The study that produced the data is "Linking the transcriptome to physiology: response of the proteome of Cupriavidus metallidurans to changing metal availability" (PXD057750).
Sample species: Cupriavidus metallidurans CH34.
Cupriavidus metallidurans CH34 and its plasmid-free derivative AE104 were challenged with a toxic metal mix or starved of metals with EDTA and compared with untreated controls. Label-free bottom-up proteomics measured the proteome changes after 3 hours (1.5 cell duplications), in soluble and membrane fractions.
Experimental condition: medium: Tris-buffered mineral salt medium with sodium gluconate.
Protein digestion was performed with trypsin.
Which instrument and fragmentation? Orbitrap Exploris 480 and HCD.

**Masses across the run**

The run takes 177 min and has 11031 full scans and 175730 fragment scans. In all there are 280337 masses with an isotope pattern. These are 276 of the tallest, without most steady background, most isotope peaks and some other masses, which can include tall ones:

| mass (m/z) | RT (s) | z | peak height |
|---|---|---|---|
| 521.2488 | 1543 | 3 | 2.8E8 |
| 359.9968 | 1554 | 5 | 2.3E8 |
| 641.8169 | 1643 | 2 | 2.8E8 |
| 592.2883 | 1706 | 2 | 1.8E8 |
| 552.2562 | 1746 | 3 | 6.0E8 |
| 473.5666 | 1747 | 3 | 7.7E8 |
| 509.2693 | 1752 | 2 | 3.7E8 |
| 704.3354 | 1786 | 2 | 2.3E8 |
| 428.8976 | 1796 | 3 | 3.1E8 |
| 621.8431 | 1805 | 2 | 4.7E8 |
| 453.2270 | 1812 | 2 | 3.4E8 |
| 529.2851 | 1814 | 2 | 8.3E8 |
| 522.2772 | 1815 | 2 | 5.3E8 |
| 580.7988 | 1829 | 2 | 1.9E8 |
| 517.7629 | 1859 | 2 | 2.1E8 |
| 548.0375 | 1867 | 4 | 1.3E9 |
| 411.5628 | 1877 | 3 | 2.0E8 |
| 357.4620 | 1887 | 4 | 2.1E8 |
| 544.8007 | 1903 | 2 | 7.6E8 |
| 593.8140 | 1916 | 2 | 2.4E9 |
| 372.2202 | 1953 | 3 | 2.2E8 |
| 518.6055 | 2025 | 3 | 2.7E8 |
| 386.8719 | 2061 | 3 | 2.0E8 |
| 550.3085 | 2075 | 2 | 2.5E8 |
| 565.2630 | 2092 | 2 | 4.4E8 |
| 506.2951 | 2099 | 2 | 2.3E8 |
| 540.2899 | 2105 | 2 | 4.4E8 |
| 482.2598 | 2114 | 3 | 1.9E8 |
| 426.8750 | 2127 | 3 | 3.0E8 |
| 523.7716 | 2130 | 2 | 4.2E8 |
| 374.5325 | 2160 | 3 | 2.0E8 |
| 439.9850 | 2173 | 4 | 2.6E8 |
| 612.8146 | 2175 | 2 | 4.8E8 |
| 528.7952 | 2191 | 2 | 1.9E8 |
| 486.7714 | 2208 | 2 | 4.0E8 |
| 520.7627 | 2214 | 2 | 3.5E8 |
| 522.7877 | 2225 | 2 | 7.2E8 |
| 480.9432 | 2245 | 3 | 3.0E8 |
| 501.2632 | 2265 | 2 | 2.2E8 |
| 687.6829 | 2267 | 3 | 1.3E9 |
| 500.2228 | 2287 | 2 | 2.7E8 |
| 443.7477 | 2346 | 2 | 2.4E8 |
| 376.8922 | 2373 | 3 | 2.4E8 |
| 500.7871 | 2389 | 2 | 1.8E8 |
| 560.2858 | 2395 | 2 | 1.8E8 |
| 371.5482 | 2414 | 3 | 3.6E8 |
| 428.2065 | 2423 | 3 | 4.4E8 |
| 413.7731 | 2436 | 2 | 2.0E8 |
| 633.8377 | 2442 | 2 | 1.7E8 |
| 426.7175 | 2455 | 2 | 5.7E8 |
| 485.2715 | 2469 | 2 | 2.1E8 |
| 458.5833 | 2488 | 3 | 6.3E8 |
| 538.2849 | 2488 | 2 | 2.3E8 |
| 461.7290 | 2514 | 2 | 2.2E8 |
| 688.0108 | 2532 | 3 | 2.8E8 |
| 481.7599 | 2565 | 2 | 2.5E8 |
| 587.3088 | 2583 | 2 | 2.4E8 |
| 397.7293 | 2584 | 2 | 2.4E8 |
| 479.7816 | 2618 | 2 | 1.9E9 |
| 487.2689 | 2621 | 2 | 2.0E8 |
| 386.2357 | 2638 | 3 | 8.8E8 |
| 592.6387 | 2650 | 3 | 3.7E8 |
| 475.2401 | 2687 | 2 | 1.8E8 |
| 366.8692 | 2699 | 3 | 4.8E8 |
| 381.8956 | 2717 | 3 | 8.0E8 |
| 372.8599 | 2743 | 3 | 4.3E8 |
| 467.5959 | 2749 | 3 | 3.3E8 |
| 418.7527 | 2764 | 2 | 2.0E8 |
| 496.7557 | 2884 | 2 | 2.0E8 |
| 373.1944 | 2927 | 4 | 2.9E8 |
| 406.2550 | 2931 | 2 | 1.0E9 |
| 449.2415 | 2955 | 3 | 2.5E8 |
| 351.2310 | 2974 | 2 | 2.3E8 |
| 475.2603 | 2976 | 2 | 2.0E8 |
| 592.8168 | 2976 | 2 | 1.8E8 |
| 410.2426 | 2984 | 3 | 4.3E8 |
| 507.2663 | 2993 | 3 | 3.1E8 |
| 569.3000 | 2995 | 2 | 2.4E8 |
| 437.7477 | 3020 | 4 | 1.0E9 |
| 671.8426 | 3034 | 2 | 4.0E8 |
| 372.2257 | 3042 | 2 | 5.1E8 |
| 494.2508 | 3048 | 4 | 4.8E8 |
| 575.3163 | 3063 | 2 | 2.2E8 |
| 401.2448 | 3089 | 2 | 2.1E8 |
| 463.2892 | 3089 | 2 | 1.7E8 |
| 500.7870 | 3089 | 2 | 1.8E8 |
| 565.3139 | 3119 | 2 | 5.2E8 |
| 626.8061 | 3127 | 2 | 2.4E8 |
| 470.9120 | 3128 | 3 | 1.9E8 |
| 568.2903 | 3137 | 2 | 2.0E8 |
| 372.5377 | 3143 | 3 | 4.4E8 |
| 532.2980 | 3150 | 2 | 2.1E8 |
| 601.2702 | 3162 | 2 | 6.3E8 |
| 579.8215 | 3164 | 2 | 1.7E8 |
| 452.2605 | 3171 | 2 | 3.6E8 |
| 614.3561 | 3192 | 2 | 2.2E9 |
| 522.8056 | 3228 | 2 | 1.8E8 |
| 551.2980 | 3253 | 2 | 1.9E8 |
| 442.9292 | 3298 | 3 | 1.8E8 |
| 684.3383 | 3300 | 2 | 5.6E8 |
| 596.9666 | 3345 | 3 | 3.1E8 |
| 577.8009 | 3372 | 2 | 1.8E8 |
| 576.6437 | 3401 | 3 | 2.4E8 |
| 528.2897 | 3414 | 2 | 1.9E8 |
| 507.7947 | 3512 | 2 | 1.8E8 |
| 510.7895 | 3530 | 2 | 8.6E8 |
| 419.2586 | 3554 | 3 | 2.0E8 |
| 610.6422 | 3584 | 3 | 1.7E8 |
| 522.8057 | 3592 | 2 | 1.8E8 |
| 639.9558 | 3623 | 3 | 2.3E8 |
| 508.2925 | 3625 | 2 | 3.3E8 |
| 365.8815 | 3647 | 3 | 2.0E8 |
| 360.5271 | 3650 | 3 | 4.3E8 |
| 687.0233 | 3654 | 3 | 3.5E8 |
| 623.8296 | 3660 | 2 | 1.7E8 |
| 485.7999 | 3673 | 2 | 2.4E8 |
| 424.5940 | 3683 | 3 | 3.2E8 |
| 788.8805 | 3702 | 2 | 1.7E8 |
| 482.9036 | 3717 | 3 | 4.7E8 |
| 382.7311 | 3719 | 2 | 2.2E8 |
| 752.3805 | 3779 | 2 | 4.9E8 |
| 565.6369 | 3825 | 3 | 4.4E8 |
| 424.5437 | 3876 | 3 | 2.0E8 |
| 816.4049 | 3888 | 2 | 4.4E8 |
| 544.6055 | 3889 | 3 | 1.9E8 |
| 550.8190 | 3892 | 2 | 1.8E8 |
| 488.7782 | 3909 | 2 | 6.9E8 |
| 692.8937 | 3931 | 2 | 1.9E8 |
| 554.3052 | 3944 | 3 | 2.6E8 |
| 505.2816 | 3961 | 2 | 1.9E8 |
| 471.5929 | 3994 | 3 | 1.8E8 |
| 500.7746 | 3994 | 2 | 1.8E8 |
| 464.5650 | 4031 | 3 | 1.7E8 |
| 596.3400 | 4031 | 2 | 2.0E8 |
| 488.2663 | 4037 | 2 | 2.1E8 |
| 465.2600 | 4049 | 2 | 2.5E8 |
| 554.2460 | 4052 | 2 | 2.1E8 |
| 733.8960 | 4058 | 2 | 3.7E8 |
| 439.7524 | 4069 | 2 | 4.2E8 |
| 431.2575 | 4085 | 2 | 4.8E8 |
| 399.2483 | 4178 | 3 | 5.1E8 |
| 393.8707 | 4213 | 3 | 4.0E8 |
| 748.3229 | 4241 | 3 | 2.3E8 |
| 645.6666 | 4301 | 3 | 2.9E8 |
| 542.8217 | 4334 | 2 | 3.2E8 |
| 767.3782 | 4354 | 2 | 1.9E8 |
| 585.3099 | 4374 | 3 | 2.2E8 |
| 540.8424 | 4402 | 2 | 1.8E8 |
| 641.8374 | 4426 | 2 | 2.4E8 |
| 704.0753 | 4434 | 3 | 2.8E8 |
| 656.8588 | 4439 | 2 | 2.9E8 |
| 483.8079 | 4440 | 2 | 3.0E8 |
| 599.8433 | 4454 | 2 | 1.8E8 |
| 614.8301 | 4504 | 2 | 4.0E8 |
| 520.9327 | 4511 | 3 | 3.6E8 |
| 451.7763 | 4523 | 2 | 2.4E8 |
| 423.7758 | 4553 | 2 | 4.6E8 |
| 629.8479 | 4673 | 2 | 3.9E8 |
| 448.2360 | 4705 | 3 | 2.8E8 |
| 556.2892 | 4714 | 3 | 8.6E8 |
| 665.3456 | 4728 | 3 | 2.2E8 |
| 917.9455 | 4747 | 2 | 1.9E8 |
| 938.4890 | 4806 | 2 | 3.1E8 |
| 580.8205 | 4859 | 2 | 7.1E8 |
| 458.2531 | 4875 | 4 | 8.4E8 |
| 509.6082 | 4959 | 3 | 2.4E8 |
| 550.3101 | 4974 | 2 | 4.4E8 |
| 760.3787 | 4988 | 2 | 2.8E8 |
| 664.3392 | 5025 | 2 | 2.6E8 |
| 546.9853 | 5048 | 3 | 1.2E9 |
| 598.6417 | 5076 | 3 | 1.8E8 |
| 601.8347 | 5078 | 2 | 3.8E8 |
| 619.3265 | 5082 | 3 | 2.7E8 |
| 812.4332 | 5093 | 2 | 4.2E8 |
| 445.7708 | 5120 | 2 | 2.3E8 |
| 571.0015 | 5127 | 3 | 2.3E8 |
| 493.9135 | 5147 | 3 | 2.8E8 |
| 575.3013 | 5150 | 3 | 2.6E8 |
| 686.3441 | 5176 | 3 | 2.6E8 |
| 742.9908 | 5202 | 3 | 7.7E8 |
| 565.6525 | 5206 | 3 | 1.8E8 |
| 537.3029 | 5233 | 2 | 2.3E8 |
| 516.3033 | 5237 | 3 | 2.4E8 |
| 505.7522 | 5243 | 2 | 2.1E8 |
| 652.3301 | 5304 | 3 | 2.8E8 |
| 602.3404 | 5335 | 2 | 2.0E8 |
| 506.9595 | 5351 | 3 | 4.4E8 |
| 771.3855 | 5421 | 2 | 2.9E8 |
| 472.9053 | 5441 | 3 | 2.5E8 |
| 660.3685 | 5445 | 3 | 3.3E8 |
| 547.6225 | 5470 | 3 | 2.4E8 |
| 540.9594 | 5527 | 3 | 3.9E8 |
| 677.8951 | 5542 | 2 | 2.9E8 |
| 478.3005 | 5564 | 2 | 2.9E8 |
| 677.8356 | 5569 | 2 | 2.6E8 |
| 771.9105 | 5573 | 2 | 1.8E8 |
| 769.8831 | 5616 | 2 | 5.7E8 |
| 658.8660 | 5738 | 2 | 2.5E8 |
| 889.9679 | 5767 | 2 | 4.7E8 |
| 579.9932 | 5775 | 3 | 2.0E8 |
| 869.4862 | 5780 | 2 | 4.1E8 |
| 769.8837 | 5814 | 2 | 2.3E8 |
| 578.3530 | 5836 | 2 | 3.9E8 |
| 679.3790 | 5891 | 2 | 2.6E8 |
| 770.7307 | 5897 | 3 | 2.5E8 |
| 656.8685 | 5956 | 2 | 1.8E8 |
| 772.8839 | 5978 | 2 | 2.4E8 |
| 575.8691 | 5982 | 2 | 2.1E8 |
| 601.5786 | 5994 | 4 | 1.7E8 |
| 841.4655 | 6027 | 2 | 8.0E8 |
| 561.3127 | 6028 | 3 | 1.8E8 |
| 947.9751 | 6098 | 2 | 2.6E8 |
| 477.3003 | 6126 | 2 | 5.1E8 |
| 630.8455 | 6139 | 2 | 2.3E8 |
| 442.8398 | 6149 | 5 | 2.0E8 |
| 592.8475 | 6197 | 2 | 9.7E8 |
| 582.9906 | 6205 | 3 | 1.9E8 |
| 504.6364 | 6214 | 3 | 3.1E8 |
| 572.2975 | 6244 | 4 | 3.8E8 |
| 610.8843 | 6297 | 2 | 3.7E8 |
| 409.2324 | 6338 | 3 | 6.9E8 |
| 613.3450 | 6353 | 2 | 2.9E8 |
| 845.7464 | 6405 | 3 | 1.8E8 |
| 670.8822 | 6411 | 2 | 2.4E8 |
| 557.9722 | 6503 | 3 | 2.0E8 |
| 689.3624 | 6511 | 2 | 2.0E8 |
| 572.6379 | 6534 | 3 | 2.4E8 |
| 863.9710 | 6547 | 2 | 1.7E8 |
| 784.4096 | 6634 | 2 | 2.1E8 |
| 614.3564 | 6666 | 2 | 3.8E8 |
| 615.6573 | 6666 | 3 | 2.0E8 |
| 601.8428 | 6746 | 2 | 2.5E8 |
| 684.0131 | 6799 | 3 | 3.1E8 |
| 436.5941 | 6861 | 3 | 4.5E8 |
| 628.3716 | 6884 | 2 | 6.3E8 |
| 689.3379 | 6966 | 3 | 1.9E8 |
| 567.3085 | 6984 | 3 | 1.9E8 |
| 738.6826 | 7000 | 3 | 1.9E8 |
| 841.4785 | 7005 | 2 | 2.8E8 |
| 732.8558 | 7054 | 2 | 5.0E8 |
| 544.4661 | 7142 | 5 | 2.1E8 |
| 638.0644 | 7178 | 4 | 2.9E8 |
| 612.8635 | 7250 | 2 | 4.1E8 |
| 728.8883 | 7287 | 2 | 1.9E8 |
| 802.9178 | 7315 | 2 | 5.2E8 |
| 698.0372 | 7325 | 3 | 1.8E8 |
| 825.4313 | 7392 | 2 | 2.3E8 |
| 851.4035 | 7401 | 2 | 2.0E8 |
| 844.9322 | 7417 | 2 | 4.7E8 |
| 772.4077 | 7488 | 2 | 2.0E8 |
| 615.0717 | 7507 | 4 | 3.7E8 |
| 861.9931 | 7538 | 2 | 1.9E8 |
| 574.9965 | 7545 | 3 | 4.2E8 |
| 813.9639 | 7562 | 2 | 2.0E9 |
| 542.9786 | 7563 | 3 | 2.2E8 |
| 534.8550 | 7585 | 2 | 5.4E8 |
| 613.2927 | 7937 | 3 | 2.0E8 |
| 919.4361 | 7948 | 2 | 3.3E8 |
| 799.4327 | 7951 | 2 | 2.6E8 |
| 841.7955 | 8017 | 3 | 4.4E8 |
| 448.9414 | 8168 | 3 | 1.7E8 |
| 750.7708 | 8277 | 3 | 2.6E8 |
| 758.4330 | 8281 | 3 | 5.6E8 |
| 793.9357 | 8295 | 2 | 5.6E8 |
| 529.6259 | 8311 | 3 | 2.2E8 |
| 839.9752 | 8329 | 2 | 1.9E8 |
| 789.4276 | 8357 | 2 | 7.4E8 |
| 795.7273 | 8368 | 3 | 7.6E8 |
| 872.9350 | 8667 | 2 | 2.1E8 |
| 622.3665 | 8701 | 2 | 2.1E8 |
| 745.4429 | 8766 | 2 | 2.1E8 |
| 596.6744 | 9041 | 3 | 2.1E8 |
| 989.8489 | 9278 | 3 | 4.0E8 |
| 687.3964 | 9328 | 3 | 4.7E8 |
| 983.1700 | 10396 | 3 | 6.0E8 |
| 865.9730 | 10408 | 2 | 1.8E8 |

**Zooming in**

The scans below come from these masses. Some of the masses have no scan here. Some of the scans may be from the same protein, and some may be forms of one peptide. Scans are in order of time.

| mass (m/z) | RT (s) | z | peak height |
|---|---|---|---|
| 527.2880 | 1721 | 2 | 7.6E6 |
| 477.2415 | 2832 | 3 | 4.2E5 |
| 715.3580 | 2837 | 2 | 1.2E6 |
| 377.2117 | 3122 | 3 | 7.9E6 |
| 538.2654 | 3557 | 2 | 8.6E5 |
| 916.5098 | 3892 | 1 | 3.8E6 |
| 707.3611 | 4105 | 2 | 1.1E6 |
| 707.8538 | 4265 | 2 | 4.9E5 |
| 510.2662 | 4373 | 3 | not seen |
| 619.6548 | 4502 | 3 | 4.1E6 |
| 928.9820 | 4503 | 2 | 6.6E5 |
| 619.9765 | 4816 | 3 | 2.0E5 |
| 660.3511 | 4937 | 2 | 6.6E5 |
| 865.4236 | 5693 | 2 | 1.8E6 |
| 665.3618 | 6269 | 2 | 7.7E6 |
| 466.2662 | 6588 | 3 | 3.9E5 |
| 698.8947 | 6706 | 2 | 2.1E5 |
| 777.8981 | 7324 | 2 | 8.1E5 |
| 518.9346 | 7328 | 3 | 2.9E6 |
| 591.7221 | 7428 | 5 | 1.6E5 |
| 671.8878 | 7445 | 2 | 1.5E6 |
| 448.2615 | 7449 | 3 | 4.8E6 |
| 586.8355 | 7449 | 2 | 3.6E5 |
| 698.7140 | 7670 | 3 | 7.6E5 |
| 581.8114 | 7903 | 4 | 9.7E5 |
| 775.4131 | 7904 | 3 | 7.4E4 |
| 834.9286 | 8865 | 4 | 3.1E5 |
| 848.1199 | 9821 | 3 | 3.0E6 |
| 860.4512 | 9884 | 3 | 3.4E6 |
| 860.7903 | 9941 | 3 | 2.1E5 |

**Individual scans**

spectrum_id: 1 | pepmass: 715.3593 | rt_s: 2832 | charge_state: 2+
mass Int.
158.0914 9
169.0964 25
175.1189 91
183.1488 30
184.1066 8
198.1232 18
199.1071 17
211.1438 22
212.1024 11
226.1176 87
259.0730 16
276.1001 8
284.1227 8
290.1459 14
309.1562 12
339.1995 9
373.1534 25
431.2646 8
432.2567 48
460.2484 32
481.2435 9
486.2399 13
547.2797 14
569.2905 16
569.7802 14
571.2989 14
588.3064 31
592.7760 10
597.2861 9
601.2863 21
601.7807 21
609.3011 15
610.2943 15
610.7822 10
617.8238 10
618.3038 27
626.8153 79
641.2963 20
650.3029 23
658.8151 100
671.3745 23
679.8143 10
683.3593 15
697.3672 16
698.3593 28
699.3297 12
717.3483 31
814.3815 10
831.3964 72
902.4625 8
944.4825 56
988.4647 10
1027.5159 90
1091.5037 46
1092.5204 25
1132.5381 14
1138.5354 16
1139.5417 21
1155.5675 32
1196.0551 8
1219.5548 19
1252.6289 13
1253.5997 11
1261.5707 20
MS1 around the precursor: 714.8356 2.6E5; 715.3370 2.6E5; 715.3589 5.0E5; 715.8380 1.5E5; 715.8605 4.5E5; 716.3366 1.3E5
Candidates, best first:
- IPQM[Oxidation]LNEQGLDR (99%)
From: CTP synthase (pyrG, Q1LPI8)
Identified fragments: 158.0914 -> y1-NH3, 175.1189 -> y1, 183.1488 -> a2, 198.1232 -> PQ-CO internal, 211.1438 -> b2, 226.1176 -> PQ internal, 276.1001 -> QM[Oxidation] internal, 290.1459 -> y2, 339.1995 -> b3, 373.1534 -> PQM[Oxidation] internal, 460.2484 -> y4, 486.2399 -> b4, 588.3064 -> y5, 601.2863 -> y10-H2O++, 601.7807 -> y10-NH3++, 610.2943 -> y10++, 626.8153 -> y11-CH4SO++, 650.3029 -> y11-NH3++, 658.8151 -> y11++, 683.3593 -> p-CH4SO++, 699.3297 -> y6-H2O, 717.3483 -> y6, 814.3815 -> y7-NH3, 831.3964 -> y7, 944.4825 -> y8, 1027.5159 -> y9-CH4SO, 1091.5037 -> y9, 1155.5675 -> y10-CH4SO, 1219.5548 -> y10, 1252.6289 -> y11-CH4SO

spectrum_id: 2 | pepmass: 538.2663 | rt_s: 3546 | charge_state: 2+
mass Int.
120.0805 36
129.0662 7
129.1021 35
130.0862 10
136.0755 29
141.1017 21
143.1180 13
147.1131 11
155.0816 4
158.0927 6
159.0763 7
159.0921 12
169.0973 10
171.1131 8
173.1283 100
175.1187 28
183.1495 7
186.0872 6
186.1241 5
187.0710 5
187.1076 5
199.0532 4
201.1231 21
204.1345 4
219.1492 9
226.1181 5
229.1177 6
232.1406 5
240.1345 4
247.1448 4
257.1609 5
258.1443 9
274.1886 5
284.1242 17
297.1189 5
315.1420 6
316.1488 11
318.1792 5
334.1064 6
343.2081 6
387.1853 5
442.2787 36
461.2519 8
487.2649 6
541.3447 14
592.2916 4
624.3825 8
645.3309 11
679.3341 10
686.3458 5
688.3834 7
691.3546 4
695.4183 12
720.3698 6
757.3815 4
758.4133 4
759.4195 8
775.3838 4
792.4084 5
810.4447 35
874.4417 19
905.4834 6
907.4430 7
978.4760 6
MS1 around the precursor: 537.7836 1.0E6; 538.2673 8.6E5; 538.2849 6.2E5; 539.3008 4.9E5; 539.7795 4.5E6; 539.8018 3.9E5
Candidates, best first:
- PADLSMWQK (99%)
From: CTP synthase (pyrG, Q1LPI8)
Identified fragments: 129.1021 -> y1-H2O, 130.0862 -> y1-NH3, 141.1017 -> a2, 147.1131 -> y1, 159.0921 -> Imm-W, 169.0973 -> b2, 257.1609 -> y2-H2O, 258.1443 -> y2-NH3, 284.1242 -> b3, 461.2519 -> y3, 592.2916 -> y4, 775.3838 -> y6-NH3, 792.4084 -> y6, 907.4430 -> y7, 978.4760 -> y8

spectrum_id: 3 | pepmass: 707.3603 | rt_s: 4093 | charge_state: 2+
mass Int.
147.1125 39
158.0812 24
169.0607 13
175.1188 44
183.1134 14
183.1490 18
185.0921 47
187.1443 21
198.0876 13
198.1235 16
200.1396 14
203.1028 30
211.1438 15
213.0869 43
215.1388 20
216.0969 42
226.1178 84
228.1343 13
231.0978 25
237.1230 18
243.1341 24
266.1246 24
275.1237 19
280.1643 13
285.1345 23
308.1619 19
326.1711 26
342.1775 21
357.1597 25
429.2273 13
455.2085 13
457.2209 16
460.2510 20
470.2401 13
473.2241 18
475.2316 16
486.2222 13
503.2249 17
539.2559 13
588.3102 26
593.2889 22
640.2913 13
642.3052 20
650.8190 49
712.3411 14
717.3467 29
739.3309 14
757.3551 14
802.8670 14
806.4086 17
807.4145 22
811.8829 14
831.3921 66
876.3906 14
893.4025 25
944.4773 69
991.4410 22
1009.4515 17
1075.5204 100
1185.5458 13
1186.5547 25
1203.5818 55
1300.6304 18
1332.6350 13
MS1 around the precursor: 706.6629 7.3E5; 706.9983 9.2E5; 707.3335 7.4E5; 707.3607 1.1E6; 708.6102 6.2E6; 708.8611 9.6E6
Against scan 1, the neutral mass is about 16.00 Da lighter. Shared peaks include scan 1's b2, y1, y4, y5, y6, y7 and y8. Shifted by that mass, divided by the ion's charge: scan 1's b4 to 470.2401, y9 to 1075.5204, y10 to 1203.5818, y11++ to 650.8190.
Candidates, best first:
- IPQMLNEQGLDR (99%)
From: CTP synthase (pyrG, Q1LPI8)
Identified fragments: 175.1188 -> y1, 183.1490 -> a2, 211.1438 -> b2, 357.1597 -> PQM internal, 460.2510 -> y4, 470.2401 -> b4, 588.3102 -> y5, 593.2889 -> y10-H2O++, 642.3052 -> y11-NH3++, 650.8190 -> y11++, 717.3467 -> y6, 831.3921 -> y7, 944.4773 -> y8, 1075.5204 -> y9, 1186.5547 -> y10-NH3, 1203.5818 -> y10, 1300.6304 -> y11

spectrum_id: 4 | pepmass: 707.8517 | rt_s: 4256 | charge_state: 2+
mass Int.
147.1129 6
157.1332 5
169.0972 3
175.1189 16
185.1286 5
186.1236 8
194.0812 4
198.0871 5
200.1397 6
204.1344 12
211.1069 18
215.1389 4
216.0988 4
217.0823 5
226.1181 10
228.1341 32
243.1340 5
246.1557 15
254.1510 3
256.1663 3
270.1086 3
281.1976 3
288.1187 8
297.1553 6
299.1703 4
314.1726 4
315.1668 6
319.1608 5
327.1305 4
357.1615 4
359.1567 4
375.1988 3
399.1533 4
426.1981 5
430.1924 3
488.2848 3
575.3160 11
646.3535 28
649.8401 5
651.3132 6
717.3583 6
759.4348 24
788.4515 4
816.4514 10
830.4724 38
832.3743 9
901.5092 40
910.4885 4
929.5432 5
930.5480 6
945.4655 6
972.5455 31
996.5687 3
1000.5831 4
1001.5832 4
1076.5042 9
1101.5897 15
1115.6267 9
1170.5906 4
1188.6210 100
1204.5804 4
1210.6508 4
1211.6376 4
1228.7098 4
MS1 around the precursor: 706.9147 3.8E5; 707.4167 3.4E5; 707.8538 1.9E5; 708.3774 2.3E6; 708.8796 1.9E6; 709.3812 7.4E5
Relative to scan 3, the neutral mass is about 0.98 Da heavier. Recurring here: scan 3's y1 and y6. Shifted by that mass, divided by the ion's charge: scan 3's y7 to 832.3743, y8 to 945.4655, y9 to 1076.5042, y10 to 1204.5804, y11++ to 651.3132.
Candidates, best first:
- IPQMLN[Deamidated]EQGLDR (85%)
From: CTP synthase (pyrG, Q1LPI8)
Identified fragments: 175.1189 -> y1, 651.3132 -> y11++, 717.3583 -> y6, 832.3743 -> y7, 945.4655 -> y8, 1076.5042 -> y9, 1204.5804 -> y10

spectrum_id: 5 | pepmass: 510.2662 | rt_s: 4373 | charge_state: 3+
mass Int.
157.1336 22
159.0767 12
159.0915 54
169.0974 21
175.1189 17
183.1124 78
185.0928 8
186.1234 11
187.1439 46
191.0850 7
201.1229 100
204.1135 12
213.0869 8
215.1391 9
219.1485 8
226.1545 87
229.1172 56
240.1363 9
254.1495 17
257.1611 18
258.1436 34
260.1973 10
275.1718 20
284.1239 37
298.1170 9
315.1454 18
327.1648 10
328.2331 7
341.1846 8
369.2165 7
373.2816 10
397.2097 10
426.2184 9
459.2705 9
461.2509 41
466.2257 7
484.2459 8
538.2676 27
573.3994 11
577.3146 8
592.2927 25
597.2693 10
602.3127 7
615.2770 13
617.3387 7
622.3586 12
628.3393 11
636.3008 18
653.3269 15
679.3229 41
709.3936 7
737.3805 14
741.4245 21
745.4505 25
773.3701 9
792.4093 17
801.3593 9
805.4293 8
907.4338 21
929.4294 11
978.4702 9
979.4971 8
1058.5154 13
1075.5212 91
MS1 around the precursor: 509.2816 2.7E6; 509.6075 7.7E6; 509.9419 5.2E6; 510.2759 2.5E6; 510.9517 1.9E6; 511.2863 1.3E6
Against scan 2, this peptide measures about 453.26 Da heavier. The peaks in common include that scan's y3, y4, y6, y7 and y8. Moved by the same mass: scan 2's b2 to 622.3586 (b6 here), b3 to 737.3805 (b7 here).
Candidates, best first:
- LDPKPADLSMWQK (99%)
From: CTP synthase (pyrG, Q1LPI8)
Identified fragments: 159.0915 -> Imm-W, 169.0974 -> PA internal, 185.0928 -> DP-CO internal, 201.1229 -> a2, 213.0869 -> DP internal, 226.1545 -> PK internal, 229.1172 -> b2, 257.1611 -> y2-H2O, 258.1436 -> y2-NH3, 275.1718 -> y2, 284.1239 -> PAD internal, 315.1454 -> WQ internal, 341.1846 -> DPK internal, 397.2097 -> PADL internal, 461.2509 -> y3, 538.2676 -> y9++, 592.2927 -> y4, 602.3127 -> y10++, 615.2770 -> PADLSM internal, 622.3586 -> b6, 679.3229 -> y5, 737.3805 -> b7, 792.4093 -> y6, 907.4338 -> y7, 978.4702 -> y8, 1075.5212 -> y9

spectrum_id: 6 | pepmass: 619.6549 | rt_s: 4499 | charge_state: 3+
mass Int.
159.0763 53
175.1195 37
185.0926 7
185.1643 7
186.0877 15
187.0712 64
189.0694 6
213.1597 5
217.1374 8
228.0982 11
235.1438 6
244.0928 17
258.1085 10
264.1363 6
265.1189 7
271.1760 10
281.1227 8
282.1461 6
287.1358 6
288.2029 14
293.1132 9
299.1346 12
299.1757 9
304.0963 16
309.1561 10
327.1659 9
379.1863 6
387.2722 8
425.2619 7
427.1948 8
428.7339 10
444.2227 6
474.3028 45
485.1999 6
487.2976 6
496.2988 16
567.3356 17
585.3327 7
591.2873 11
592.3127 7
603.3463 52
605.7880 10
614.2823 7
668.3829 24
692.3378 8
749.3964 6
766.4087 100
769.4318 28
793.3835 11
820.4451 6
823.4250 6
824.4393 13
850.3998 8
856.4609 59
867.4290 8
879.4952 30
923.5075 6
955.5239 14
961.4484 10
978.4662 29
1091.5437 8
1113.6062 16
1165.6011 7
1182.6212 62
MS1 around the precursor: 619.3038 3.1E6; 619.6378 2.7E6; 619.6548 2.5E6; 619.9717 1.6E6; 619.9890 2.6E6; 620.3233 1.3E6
Candidates, best first:
- KSNNFTTGQIYESVIR (99%)
From: CTP synthase (pyrG, Q1LPI8)
Identified fragments: 175.1195 -> y1, 271.1760 -> y2-NH3, 287.1358 -> TGQ internal, 288.2029 -> y2, 387.2722 -> y3, 427.1948 -> b4-NH3, 444.2227 -> b4, 474.3028 -> y4, 585.3327 -> y5-H2O, 591.2873 -> b5, 603.3463 -> y5, 692.3378 -> b6, 766.4087 -> y6, 793.3835 -> b7, 850.3998 -> b8, 879.4952 -> y7, 961.4484 -> b9-NH3, 978.4662 -> b9, 1091.5437 -> b10

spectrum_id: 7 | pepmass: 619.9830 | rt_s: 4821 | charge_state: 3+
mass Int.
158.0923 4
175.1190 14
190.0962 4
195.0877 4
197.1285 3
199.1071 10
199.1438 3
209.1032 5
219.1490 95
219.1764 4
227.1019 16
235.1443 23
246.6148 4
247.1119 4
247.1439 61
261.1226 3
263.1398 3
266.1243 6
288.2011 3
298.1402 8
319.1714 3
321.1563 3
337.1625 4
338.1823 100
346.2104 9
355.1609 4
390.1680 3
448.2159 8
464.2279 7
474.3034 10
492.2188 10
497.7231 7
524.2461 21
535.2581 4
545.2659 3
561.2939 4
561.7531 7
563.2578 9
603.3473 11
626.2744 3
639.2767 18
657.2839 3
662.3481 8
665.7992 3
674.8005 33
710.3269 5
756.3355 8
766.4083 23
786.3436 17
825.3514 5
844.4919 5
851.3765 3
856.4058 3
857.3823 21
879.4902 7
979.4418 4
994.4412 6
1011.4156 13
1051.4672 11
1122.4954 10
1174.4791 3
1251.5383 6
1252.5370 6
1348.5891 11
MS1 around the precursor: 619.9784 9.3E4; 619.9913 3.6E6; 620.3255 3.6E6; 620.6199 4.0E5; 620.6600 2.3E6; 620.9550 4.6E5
Candidates, best first:
- KSNN[Deamidated]FTTGQIYESVIR (40%)
- KSN[Deamidated]NFTTGQIYESVIR (30%)
The peaks do not settle the modification site.
From: CTP synthase (pyrG, Q1LPI8), if the peptide is right
Identified fragments under the best match: 158.0923 -> y1-NH3, 175.1190 -> y1, 199.1071 -> b2-NH3, 288.2011 -> y2, 474.3034 -> y4, 603.3473 -> y5, 766.4083 -> y6, 851.3765 -> b8, 856.4058 -> y15-H2O++, 879.4902 -> y7, 979.4418 -> b9

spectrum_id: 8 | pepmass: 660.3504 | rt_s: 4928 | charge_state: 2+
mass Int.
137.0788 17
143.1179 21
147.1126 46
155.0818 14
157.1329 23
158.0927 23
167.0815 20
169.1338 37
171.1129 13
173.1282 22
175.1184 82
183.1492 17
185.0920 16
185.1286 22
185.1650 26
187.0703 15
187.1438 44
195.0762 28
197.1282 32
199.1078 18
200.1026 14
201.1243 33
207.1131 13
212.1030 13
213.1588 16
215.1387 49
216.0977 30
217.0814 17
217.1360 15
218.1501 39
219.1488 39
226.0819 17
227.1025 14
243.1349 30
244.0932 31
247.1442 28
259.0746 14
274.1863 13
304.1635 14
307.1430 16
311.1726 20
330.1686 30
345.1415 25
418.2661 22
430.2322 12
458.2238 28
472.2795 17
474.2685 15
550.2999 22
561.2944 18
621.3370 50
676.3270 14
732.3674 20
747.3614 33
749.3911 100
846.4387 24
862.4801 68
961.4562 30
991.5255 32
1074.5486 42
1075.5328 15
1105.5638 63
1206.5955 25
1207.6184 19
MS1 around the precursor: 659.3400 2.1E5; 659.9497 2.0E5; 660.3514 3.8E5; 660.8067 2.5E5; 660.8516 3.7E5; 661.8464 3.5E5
Candidates, best first:
- ITNEIQAFVER (99%)
From: CTP synthase (pyrG, Q1LPI8)
Identified fragments: 158.0927 -> y1-NH3, 175.1184 -> y1, 187.1438 -> a2, 197.1282 -> b2-H2O, 215.1387 -> b2, 304.1635 -> y2, 311.1726 -> y5++, 345.1415 -> TNE internal, 430.2322 -> a4, 458.2238 -> b4, 550.2999 -> y4, 621.3370 -> y5, 732.3674 -> y6-NH3, 749.3911 -> y6, 862.4801 -> y7, 991.5255 -> y8, 1105.5638 -> y9, 1206.5955 -> y10

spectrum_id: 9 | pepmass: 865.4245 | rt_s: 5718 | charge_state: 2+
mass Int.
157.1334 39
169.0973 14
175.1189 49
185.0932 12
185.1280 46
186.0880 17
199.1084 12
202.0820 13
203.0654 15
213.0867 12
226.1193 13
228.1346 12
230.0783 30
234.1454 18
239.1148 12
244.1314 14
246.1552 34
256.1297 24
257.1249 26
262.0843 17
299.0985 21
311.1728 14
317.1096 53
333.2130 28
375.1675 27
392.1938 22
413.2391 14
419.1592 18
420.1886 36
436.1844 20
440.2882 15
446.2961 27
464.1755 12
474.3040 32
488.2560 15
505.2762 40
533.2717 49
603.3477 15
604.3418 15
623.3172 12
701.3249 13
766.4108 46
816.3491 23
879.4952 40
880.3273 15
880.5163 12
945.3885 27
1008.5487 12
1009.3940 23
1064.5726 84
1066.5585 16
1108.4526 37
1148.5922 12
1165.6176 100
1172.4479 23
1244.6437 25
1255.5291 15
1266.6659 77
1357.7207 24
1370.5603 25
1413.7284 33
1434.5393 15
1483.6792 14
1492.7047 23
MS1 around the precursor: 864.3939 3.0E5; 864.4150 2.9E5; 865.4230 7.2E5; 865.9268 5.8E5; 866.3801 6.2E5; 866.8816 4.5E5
Against scan 6, the neutral mass is about 127.11 Da lighter. Recurring here: that scan's y1, y4, y5, y6 and y7. Shifted by that mass: scan 6's b4 to 317.1096 (b3 here), b5 to 464.1755 (b4 here).
Candidates, best first:
- SN[Deamidated]NFTTGQIYESVIR (60%)
- SNN[Deamidated]FTTGQIYESVIR (35%)
The peaks do not settle the modification site.
From: CTP synthase (pyrG, Q1LPI8)
Identified fragments under the best match: 175.1189 -> y1, 203.0654 -> b2, 299.0985 -> b3-H2O, 317.1096 -> b3, 436.1844 -> a4, 464.1755 -> b4, 474.3040 -> y4, 603.3477 -> y5, 766.4108 -> y6, 879.4952 -> y7, 1064.5726 -> y9, 1148.5922 -> y10-NH3, 1165.6176 -> y10, 1266.6659 -> y11, 1413.7284 -> y12

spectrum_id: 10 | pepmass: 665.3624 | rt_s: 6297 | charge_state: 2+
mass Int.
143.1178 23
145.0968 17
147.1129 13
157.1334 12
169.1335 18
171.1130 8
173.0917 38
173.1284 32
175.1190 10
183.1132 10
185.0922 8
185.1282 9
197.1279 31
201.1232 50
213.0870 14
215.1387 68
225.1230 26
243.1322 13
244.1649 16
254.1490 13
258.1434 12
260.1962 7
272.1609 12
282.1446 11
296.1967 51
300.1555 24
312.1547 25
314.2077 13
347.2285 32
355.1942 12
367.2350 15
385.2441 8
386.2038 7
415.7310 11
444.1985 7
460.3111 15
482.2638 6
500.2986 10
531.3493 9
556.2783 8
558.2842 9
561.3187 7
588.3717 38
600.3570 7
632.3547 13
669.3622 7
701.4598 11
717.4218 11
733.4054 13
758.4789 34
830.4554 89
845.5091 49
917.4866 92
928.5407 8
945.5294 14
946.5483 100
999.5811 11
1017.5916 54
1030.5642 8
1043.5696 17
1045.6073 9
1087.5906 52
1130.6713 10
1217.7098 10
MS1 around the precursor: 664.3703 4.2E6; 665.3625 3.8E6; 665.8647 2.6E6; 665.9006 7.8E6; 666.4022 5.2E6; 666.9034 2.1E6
Candidates, best first:
- EIGISPTALLC[Carbamidomethyl]R (99%)
From: CTP synthase (pyrG, Q1LPI8)
Identified fragments: 175.1190 -> y1, 215.1387 -> a2, 225.1230 -> b2-H2O, 243.1322 -> b2, 258.1434 -> GIS internal, 272.1609 -> a3, 282.1446 -> b3-H2O, 300.1555 -> b3, 415.7310 -> y7++, 482.2638 -> b5-H2O, 561.3187 -> y4, 632.3547 -> y5, 733.4054 -> y6, 830.4554 -> y7, 917.4866 -> y8, 1030.5642 -> y9, 1087.5906 -> y10
Probable second peptide in the scan: LSLATSGIGAISLK (2+), giving 147.1129 -> y1, 201.1232 -> b2, 260.1962 -> y2, 314.2077 -> b3, 347.2285 -> y3, 385.2441 -> b4, 460.3111 -> y4, 531.3493 -> y5, 588.3717 -> y6, 701.4598 -> y7, 758.4789 -> y8, 845.5091 -> y9, 1017.5916 -> y11, 1130.6713 -> y12, 1217.7098 -> y13

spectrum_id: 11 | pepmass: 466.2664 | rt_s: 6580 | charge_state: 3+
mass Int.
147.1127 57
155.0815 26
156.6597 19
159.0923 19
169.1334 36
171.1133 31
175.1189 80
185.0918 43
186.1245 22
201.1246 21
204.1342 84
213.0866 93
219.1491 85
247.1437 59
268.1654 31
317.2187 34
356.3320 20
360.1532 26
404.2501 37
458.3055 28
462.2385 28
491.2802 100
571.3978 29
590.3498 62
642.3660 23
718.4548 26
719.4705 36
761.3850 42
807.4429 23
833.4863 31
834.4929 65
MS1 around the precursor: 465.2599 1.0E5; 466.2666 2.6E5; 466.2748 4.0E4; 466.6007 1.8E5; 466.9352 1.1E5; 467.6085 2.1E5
Candidates, best first:
- FVFVTGGVVSSLGK (99%)
From: CTP synthase (pyrG, Q1LPI8)
Identified fragments: 147.1127 -> y1, 171.1133 -> LG internal, 186.1245 -> y2-H2O, 201.1246 -> VT internal, 204.1342 -> y2, 219.1491 -> a2, 247.1437 -> b2, 317.2187 -> y3, 404.2501 -> y4, 491.2802 -> y5, 590.3498 -> y6, 807.4429 -> b8

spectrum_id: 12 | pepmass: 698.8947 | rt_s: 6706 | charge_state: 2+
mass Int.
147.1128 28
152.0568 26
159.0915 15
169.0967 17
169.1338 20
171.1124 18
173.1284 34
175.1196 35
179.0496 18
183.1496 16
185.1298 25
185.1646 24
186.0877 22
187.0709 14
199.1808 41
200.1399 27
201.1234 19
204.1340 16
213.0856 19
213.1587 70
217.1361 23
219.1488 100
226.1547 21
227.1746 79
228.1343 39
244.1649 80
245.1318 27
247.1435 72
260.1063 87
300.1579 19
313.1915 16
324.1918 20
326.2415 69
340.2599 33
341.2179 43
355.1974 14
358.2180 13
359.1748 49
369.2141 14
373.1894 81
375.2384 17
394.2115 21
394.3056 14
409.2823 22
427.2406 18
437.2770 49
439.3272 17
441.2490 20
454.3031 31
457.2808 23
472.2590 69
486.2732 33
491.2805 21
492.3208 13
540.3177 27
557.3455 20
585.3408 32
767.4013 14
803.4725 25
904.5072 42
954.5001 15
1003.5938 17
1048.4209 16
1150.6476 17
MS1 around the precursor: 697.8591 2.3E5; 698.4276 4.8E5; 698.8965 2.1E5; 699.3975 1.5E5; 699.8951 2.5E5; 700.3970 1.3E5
The same neutral mass as scan 11, in a different charge state, but 2 min later. Recurring here: that scan's b2, y1, y2 and y5.
Candidates, best first:
- FVFVTGGVVSSLGK (99%)
From: CTP synthase (pyrG, Q1LPI8)
Identified fragments: 147.1128 -> y1, 204.1340 -> y2, 219.1488 -> a2, 247.1435 -> b2, 394.2115 -> b3, 491.2805 -> y5, 904.5072 -> y10, 1150.6476 -> y12

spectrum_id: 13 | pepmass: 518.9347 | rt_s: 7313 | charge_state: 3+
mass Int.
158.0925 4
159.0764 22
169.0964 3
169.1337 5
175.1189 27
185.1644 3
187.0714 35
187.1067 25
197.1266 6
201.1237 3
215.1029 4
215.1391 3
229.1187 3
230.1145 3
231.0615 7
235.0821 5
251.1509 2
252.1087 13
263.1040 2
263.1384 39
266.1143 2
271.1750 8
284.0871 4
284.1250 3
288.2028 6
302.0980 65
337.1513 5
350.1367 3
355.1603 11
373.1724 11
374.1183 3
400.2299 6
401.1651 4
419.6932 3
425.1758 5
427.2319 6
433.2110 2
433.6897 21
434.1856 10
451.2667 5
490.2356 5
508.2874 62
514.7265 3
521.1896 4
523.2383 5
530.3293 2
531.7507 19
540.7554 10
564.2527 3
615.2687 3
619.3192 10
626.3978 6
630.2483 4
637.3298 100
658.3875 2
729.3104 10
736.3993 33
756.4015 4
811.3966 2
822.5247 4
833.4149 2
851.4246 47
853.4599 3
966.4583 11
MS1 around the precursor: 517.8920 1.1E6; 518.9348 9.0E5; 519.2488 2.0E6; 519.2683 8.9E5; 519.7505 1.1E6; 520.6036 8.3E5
Candidates, best first:
- NHC[Carbamidomethyl]AFVHLTLVPF (99%)
From: CTP synthase (pyrG, Q1LPI8)
Identified fragments: 235.0821 -> b2-NH3, 252.1087 -> b2, 263.1384 -> y2, 425.1758 -> b7-NH3++, 433.6897 -> b7++, 490.2356 -> b8++, 531.7507 -> b9-H2O++, 540.7554 -> b9++, 630.2483 -> b5, 729.3104 -> b6

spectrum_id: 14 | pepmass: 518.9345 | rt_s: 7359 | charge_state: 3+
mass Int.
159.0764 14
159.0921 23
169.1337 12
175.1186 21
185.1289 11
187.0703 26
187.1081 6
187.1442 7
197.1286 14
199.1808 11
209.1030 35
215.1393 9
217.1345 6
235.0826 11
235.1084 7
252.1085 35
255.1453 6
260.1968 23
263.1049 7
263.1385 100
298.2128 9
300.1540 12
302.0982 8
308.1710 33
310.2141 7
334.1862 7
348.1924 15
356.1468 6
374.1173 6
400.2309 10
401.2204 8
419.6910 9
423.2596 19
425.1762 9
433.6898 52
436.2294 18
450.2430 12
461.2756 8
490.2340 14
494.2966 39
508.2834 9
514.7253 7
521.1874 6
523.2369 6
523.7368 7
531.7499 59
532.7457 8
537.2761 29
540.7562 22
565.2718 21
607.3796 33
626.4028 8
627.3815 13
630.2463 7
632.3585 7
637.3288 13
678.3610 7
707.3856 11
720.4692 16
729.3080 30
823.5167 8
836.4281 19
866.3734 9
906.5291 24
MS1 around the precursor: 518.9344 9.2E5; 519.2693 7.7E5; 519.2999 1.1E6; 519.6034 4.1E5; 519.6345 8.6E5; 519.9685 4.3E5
The same precursor as scan 13. The peaks in common include scan 13's b2, b5, b6, b7++, b8++, b9++ and y2.
Candidates, best first:
- NHC[Carbamidomethyl]AFVHLTLVPF (99%)
From: CTP synthase (pyrG, Q1LPI8)
Identified fragments: 235.0826 -> b2-NH3, 252.1085 -> b2, 263.1385 -> y2, 310.2141 -> LVP internal, 425.1762 -> b7-NH3++, 433.6898 -> b7++, 490.2340 -> b8++, 531.7499 -> b9-H2O++, 540.7562 -> b9++, 630.2463 -> b5, 729.3080 -> b6, 866.3734 -> b7

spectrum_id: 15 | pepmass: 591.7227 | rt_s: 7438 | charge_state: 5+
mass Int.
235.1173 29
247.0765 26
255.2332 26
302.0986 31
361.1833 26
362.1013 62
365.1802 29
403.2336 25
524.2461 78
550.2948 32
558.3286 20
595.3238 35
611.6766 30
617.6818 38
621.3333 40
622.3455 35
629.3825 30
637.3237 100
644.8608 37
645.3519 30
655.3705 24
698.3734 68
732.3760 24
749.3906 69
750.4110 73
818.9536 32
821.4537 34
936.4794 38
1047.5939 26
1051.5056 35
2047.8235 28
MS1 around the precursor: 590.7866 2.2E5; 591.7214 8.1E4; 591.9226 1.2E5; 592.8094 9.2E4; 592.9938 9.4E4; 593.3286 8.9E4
Candidates, best first:
- RGEYLGK[Carbamidomethyl]TVQVIPHITNEIQAFVER (35%)
From: CTP synthase (pyrG, Q1LPI8), if the peptide is right
Identified fragments: 403.2336 -> y3, 550.2948 -> y4, 595.3238 -> b10++, 621.3333 -> y5, 644.8608 -> b11++, 655.3705 -> b17+++, 698.3734 -> b18+++, 732.3760 -> y6-NH3, 749.3906 -> y6

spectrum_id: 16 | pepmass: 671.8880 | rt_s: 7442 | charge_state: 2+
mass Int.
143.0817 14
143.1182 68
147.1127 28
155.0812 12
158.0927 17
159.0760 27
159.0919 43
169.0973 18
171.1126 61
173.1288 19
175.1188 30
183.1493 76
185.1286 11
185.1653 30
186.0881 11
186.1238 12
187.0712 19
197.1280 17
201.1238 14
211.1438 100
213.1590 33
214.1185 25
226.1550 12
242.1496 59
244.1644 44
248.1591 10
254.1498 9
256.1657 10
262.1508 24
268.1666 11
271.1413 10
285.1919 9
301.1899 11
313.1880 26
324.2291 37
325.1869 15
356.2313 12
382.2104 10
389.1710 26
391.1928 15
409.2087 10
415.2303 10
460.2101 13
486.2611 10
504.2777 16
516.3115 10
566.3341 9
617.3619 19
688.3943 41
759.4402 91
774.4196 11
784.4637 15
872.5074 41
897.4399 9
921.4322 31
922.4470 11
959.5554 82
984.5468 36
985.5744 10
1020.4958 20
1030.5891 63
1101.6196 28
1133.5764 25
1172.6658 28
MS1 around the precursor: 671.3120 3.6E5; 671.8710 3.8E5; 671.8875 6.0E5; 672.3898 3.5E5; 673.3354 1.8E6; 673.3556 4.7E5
Candidates, best first:
- GIAAASLAAILESR (99%)
From: CTP synthase (pyrG, Q1LPI8)
Identified fragments: 143.0817 -> AA internal, 143.1182 -> a2, 158.0927 -> y1-NH3, 159.0760 -> AS internal, 171.1126 -> b2, 173.1288 -> SL-CO internal, 175.1188 -> y1, 185.1286 -> IA internal, 201.1238 -> SL internal, 214.1185 -> AAA internal, 242.1496 -> b3, 256.1657 -> IAA internal, 262.1508 -> y2, 285.1919 -> a4, 313.1880 -> b4, 391.1928 -> y3, 504.2777 -> y4, 566.3341 -> b7-H2O, 617.3619 -> y5, 688.3943 -> y6, 759.4402 -> y7, 959.5554 -> y9, 1030.5891 -> y10, 1101.6196 -> y11, 1172.6658 -> y12

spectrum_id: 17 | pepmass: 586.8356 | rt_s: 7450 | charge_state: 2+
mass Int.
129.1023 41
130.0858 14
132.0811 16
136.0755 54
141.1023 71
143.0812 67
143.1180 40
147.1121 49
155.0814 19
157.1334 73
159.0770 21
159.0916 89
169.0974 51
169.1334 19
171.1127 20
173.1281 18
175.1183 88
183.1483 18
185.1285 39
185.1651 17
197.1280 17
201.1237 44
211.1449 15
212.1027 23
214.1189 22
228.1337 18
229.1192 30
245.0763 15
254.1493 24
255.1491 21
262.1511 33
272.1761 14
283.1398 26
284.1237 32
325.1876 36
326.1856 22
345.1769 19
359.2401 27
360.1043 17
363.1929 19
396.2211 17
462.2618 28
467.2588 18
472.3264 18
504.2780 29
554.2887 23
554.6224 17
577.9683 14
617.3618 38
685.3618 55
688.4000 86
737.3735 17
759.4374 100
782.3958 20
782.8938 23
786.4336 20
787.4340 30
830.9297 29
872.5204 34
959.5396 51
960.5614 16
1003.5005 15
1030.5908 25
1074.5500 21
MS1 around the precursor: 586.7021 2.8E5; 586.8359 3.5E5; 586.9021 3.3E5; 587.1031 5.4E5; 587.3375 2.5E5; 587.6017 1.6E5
Compared with scan 16, this peptide measures about 170.10 Da lighter. Shared peaks include scan 16's y1, y2, y4, y5, y6, y7 and y10. Shifted by that mass: scan 16's b4 to 143.0812 (b2 here).
Candidates, best first:
- AAASLAAILESR (99%)
From: CTP synthase (pyrG, Q1LPI8)
Identified fragments: 143.0812 -> b2, 175.1183 -> y1, 214.1189 -> b3, 262.1511 -> y2, 283.1398 -> b4-H2O, 396.2211 -> b5-H2O, 467.2588 -> b6-H2O, 504.2780 -> y4, 617.3618 -> y5, 688.4000 -> y6, 759.4374 -> y7, 872.5204 -> y8, 1030.5908 -> y10

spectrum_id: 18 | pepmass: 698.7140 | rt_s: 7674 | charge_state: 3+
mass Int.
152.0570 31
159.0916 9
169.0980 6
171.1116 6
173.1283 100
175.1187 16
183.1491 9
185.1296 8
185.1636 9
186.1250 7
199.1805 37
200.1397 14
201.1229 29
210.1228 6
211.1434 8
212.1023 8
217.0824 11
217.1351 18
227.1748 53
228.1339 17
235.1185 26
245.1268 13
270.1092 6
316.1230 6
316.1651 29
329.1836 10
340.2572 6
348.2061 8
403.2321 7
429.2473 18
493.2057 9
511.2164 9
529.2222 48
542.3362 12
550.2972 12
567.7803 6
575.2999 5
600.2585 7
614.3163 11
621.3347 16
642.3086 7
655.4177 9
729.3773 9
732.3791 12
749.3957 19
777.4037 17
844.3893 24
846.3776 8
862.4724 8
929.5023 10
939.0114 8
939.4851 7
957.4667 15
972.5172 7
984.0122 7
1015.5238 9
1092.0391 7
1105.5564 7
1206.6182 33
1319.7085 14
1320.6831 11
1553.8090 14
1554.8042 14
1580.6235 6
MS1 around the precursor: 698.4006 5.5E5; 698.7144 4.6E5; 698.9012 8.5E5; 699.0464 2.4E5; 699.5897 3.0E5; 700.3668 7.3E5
Relative to scan 8, the neutral mass is about 774.43 Da heavier. Recurring here: that scan's y1, y4, y5, y6, y7, y9 and y10.
Candidates, best first:
- TVQVIPHITNEIQAFVER (99%)
From: CTP synthase (pyrG, Q1LPI8)
Identified fragments: 173.1283 -> a2, 175.1187 -> y1, 201.1229 -> b2, 329.1836 -> b3, 403.2321 -> y3, 550.2972 -> y4, 621.3347 -> y5, 732.3791 -> y6-NH3, 749.3957 -> y6, 777.4037 -> y13++, 862.4724 -> y7, 939.0114 -> y16-NH3++, 1105.5564 -> y9, 1206.6182 -> y10, 1319.7085 -> y11, 1553.8090 -> y13, 1554.8042 -> y13 iso1

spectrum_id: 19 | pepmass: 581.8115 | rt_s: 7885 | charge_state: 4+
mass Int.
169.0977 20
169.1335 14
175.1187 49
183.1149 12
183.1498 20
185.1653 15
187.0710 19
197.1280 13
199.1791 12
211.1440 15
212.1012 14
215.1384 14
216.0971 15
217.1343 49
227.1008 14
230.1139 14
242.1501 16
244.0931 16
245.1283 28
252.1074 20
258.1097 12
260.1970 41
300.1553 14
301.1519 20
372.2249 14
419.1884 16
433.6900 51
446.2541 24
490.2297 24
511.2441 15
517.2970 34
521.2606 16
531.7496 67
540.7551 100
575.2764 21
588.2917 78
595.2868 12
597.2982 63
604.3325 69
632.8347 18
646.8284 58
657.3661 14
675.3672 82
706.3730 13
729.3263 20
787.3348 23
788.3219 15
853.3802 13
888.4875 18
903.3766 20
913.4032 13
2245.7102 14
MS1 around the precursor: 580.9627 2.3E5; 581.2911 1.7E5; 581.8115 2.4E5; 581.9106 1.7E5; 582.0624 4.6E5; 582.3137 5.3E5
Against scan 13, this peptide measures about 769.43 Da heavier. Recurring here: that scan's b2, b6, b7++, b8++ and b9++.
Candidates, best first:
- NHC[Carbamidomethyl]AFVHLTLVPFIASAGELK (99%)
From: CTP synthase (pyrG, Q1LPI8)
Identified fragments: 169.1335 -> VP-CO internal, 187.0710 -> GE internal, 197.1280 -> VP internal, 212.1012 -> ASA-H2O internal, 215.1384 -> LT internal, 216.0971 -> SAG internal, 217.1343 -> PF-CO internal, 230.1139 -> ASA internal, 245.1283 -> PF internal, 252.1074 -> b2, 258.1097 -> AGE internal, 260.1970 -> y2, 300.1553 -> GEL internal, 433.6900 -> b7++, 446.2541 -> y4, 490.2297 -> b8++, 517.2970 -> y5, 531.7496 -> b9-H2O++, 540.7551 -> b9++, 588.2917 -> b10-H2O++, 597.2982 -> b10++, 604.3325 -> y6, 646.8284 -> b11++, 657.3661 -> y7-H2O, 675.3672 -> y7, 729.3263 -> b6

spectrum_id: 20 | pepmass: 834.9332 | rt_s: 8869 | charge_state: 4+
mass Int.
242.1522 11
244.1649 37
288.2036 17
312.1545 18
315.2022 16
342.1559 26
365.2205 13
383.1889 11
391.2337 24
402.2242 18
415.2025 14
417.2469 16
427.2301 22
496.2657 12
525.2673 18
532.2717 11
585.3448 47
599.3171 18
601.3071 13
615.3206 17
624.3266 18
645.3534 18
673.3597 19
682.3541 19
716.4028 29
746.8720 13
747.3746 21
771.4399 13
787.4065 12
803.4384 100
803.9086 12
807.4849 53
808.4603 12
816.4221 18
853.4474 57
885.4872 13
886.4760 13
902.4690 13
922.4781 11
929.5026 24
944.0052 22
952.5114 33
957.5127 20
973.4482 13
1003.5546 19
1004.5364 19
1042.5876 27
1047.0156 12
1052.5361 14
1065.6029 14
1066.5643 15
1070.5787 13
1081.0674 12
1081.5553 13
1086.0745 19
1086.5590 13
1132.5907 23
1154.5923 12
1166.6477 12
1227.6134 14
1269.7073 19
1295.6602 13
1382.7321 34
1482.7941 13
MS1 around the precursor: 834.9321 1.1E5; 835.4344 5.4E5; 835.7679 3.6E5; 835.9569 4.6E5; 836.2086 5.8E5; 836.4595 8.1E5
Candidates, best first:
- GAAASHDGKADVALVEIGGTVGDIESLPFLEAAR (60%)
From: CTP synthase (pyrG, Q1LPI8), if the peptide is right
Identified fragments: 402.2242 -> y7++, 682.3541 -> b15++, 746.8720 -> b16++, 747.3746 -> b16++ iso1, 803.4384 -> y7, 1003.5546 -> y9, 1132.5907 -> y10
Probable second peptide in the scan: LSYDPIKDFKPIANVANVANVIAVNPNFPAK (4+), giving 315.2022 -> y3, 787.4065 -> y7, 886.4760 -> y8, 957.5127 -> y9

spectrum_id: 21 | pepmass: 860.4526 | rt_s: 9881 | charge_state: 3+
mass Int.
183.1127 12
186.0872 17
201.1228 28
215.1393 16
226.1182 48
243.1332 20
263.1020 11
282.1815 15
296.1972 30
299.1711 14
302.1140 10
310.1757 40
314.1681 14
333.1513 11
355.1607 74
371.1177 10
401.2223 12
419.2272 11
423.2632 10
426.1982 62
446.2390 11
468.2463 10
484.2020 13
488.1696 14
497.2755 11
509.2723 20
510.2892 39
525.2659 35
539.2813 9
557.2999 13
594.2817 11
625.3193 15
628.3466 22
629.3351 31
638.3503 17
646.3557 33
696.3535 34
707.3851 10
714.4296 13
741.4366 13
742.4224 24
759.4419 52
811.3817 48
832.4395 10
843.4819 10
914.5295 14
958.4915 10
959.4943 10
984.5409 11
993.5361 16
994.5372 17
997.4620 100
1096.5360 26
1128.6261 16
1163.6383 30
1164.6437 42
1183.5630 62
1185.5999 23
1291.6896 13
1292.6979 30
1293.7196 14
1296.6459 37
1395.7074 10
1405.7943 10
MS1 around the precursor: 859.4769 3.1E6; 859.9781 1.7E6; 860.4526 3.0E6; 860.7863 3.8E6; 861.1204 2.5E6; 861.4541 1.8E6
Candidates, best first:
- ISLFANIPQEAVISVWDADSIYK (99%)
From: CTP synthase (pyrG, Q1LPI8)
Identified fragments: 183.1127 -> b2-H2O, 186.0872 -> AN internal, 201.1228 -> b2, 226.1182 -> PQ internal, 296.1972 -> b3-H2O, 299.1711 -> ANI internal, 302.1140 -> WD internal, 310.1757 -> y2, 355.1607 -> PQE internal, 419.2272 -> SLFA internal, 423.2632 -> y3, 426.1982 -> PQEA internal, 446.2390 -> LFAN internal, 468.2463 -> IPQE internal, 510.2892 -> y4, 525.2659 -> PQEAV internal, 625.3193 -> y5, 628.3466 -> b6-H2O, 629.3351 -> b6-NH3, 638.3503 -> PQEAVI internal, 646.3557 -> b6, 696.3535 -> y6, 741.4366 -> b7-H2O, 759.4419 -> b7, 811.3817 -> y7, 958.4915 -> y17-H2O++, 984.5409 -> b9, 997.4620 -> y8, 1096.5360 -> y9, 1183.5630 -> y10, 1296.6459 -> y11, 1395.7074 -> y12

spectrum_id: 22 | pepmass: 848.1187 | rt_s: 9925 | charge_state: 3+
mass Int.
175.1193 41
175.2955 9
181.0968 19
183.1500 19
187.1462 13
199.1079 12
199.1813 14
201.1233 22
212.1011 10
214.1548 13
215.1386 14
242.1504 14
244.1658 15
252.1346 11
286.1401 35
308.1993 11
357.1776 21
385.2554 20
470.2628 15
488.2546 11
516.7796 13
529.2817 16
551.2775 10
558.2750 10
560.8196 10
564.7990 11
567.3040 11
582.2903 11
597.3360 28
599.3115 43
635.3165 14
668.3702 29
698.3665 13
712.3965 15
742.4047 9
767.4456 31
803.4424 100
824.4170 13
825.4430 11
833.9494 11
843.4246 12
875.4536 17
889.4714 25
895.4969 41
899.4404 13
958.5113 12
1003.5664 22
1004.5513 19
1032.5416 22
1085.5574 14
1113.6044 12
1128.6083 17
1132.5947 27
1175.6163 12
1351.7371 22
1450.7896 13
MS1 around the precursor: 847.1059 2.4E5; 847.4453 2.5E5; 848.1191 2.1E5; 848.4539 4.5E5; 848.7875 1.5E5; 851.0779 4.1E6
Candidates, best first:
- ADVALVEIGGTVGDIESLPFLEAAR (90%)
From: CTP synthase (pyrG, Q1LPI8)
Identified fragments: 175.1193 -> y1, 286.1401 -> b3, 357.1776 -> b4, 470.2628 -> b5, 698.3665 -> b7, 803.4424 -> y7, 1003.5664 -> y9, 1132.5947 -> y10

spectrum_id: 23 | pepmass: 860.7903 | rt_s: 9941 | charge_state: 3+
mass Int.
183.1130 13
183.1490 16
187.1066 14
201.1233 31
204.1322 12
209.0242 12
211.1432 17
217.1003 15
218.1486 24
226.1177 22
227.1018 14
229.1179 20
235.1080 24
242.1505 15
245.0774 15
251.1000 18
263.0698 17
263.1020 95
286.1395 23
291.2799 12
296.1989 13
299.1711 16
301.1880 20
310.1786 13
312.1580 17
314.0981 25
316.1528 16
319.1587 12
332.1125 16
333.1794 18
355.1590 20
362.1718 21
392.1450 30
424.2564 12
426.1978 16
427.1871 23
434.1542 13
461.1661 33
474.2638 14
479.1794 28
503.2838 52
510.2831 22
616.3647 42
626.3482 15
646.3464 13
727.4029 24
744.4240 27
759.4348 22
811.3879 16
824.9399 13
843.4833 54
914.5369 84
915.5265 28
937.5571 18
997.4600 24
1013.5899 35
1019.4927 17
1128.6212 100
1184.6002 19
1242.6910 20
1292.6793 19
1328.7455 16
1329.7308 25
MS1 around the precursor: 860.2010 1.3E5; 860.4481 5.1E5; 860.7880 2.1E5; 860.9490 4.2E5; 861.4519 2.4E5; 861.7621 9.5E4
Candidates, best first:
- ISLFANIPQEAVISVWDADSIYK isolated at M+1 (70%)
From: CTP synthase (pyrG, Q1LPI8), if the peptide is right
Identified fragments: 183.1130 -> b2-H2O, 201.1233 -> b2, 296.1989 -> b3-H2O, 310.1786 -> y2, 510.2831 -> y4, 646.3464 -> b6, 759.4348 -> b7, 811.3879 -> y7, 997.4600 -> y8

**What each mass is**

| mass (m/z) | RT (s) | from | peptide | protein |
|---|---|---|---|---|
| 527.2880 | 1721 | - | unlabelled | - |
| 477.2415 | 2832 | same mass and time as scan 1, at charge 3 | IPQM[Oxidation]LNEQGLDR | pyrG |
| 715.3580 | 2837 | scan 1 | IPQM[Oxidation]LNEQGLDR | pyrG |
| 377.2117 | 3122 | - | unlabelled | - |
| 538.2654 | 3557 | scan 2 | PADLSMWQK | pyrG |
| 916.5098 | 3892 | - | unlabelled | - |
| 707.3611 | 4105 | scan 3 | IPQMLNEQGLDR | pyrG |
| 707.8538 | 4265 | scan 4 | IPQMLN[Deamidated]EQGLDR | pyrG |
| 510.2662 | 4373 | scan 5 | LDPKPADLSMWQK | pyrG |
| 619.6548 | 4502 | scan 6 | KSNNFTTGQIYESVIR | pyrG |
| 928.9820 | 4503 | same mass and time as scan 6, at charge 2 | KSNNFTTGQIYESVIR | pyrG |
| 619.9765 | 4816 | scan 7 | KSNN[Deamidated]FTTGQIYESVIR (only a guess) | pyrG, if the peptide is right |
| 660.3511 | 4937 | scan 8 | ITNEIQAFVER | pyrG |
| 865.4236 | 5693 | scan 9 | SN[Deamidated]NFTTGQIYESVIR (site uncertain) | pyrG |
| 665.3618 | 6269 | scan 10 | EIGISPTALLC[Carbamidomethyl]R | pyrG |
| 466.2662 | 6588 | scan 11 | FVFVTGGVVSSLGK | pyrG |
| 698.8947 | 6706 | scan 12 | FVFVTGGVVSSLGK | pyrG |
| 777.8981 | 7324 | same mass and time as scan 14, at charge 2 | NHC[Carbamidomethyl]AFVHLTLVPF | pyrG |
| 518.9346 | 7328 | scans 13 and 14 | NHC[Carbamidomethyl]AFVHLTLVPF | pyrG |
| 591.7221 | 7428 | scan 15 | RGEYLGK[Carbamidomethyl]TVQVIPHITNEIQAFVER (only a guess) | pyrG, if the peptide is right |
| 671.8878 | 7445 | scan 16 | GIAAASLAAILESR | pyrG |
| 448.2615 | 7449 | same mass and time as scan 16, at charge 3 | GIAAASLAAILESR | pyrG |
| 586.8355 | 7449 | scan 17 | AAASLAAILESR | pyrG |
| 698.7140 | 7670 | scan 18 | TVQVIPHITNEIQAFVER | pyrG |
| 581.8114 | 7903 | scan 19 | NHC[Carbamidomethyl]AFVHLTLVPFIASAGELK | pyrG |
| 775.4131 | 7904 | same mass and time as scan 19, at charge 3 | NHC[Carbamidomethyl]AFVHLTLVPFIASAGELK | pyrG |
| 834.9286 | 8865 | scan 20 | GAAASHDGKADVALVEIGGTVGDIESLPFLEAAR (uncertain) | pyrG, if the peptide is right |
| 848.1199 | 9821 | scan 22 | ADVALVEIGGTVGDIESLPFLEAAR | pyrG |
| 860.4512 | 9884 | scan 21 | ISLFANIPQEAVISVWDADSIYK | pyrG |
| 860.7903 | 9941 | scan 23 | ISLFANIPQEAVISVWDADSIYK isolated at M+1 (uncertain) | pyrG, if the peptide is right |

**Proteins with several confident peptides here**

- Scans 1, 2, 3, 4, 5, 6, 8, 9, 10, 11, 12, 13, 14, 16, 17, 18, 19, 21 and 22: 15 peptides of CTP synthase (pyrG, Q1LPI8). These scans cover residues 4-31, 85-100, 111-128, 138-162, 171-191, 204-215, 228-262 and 270-282 of its 549 residues. Scans 7, 15, 20 and 23 may belong here too.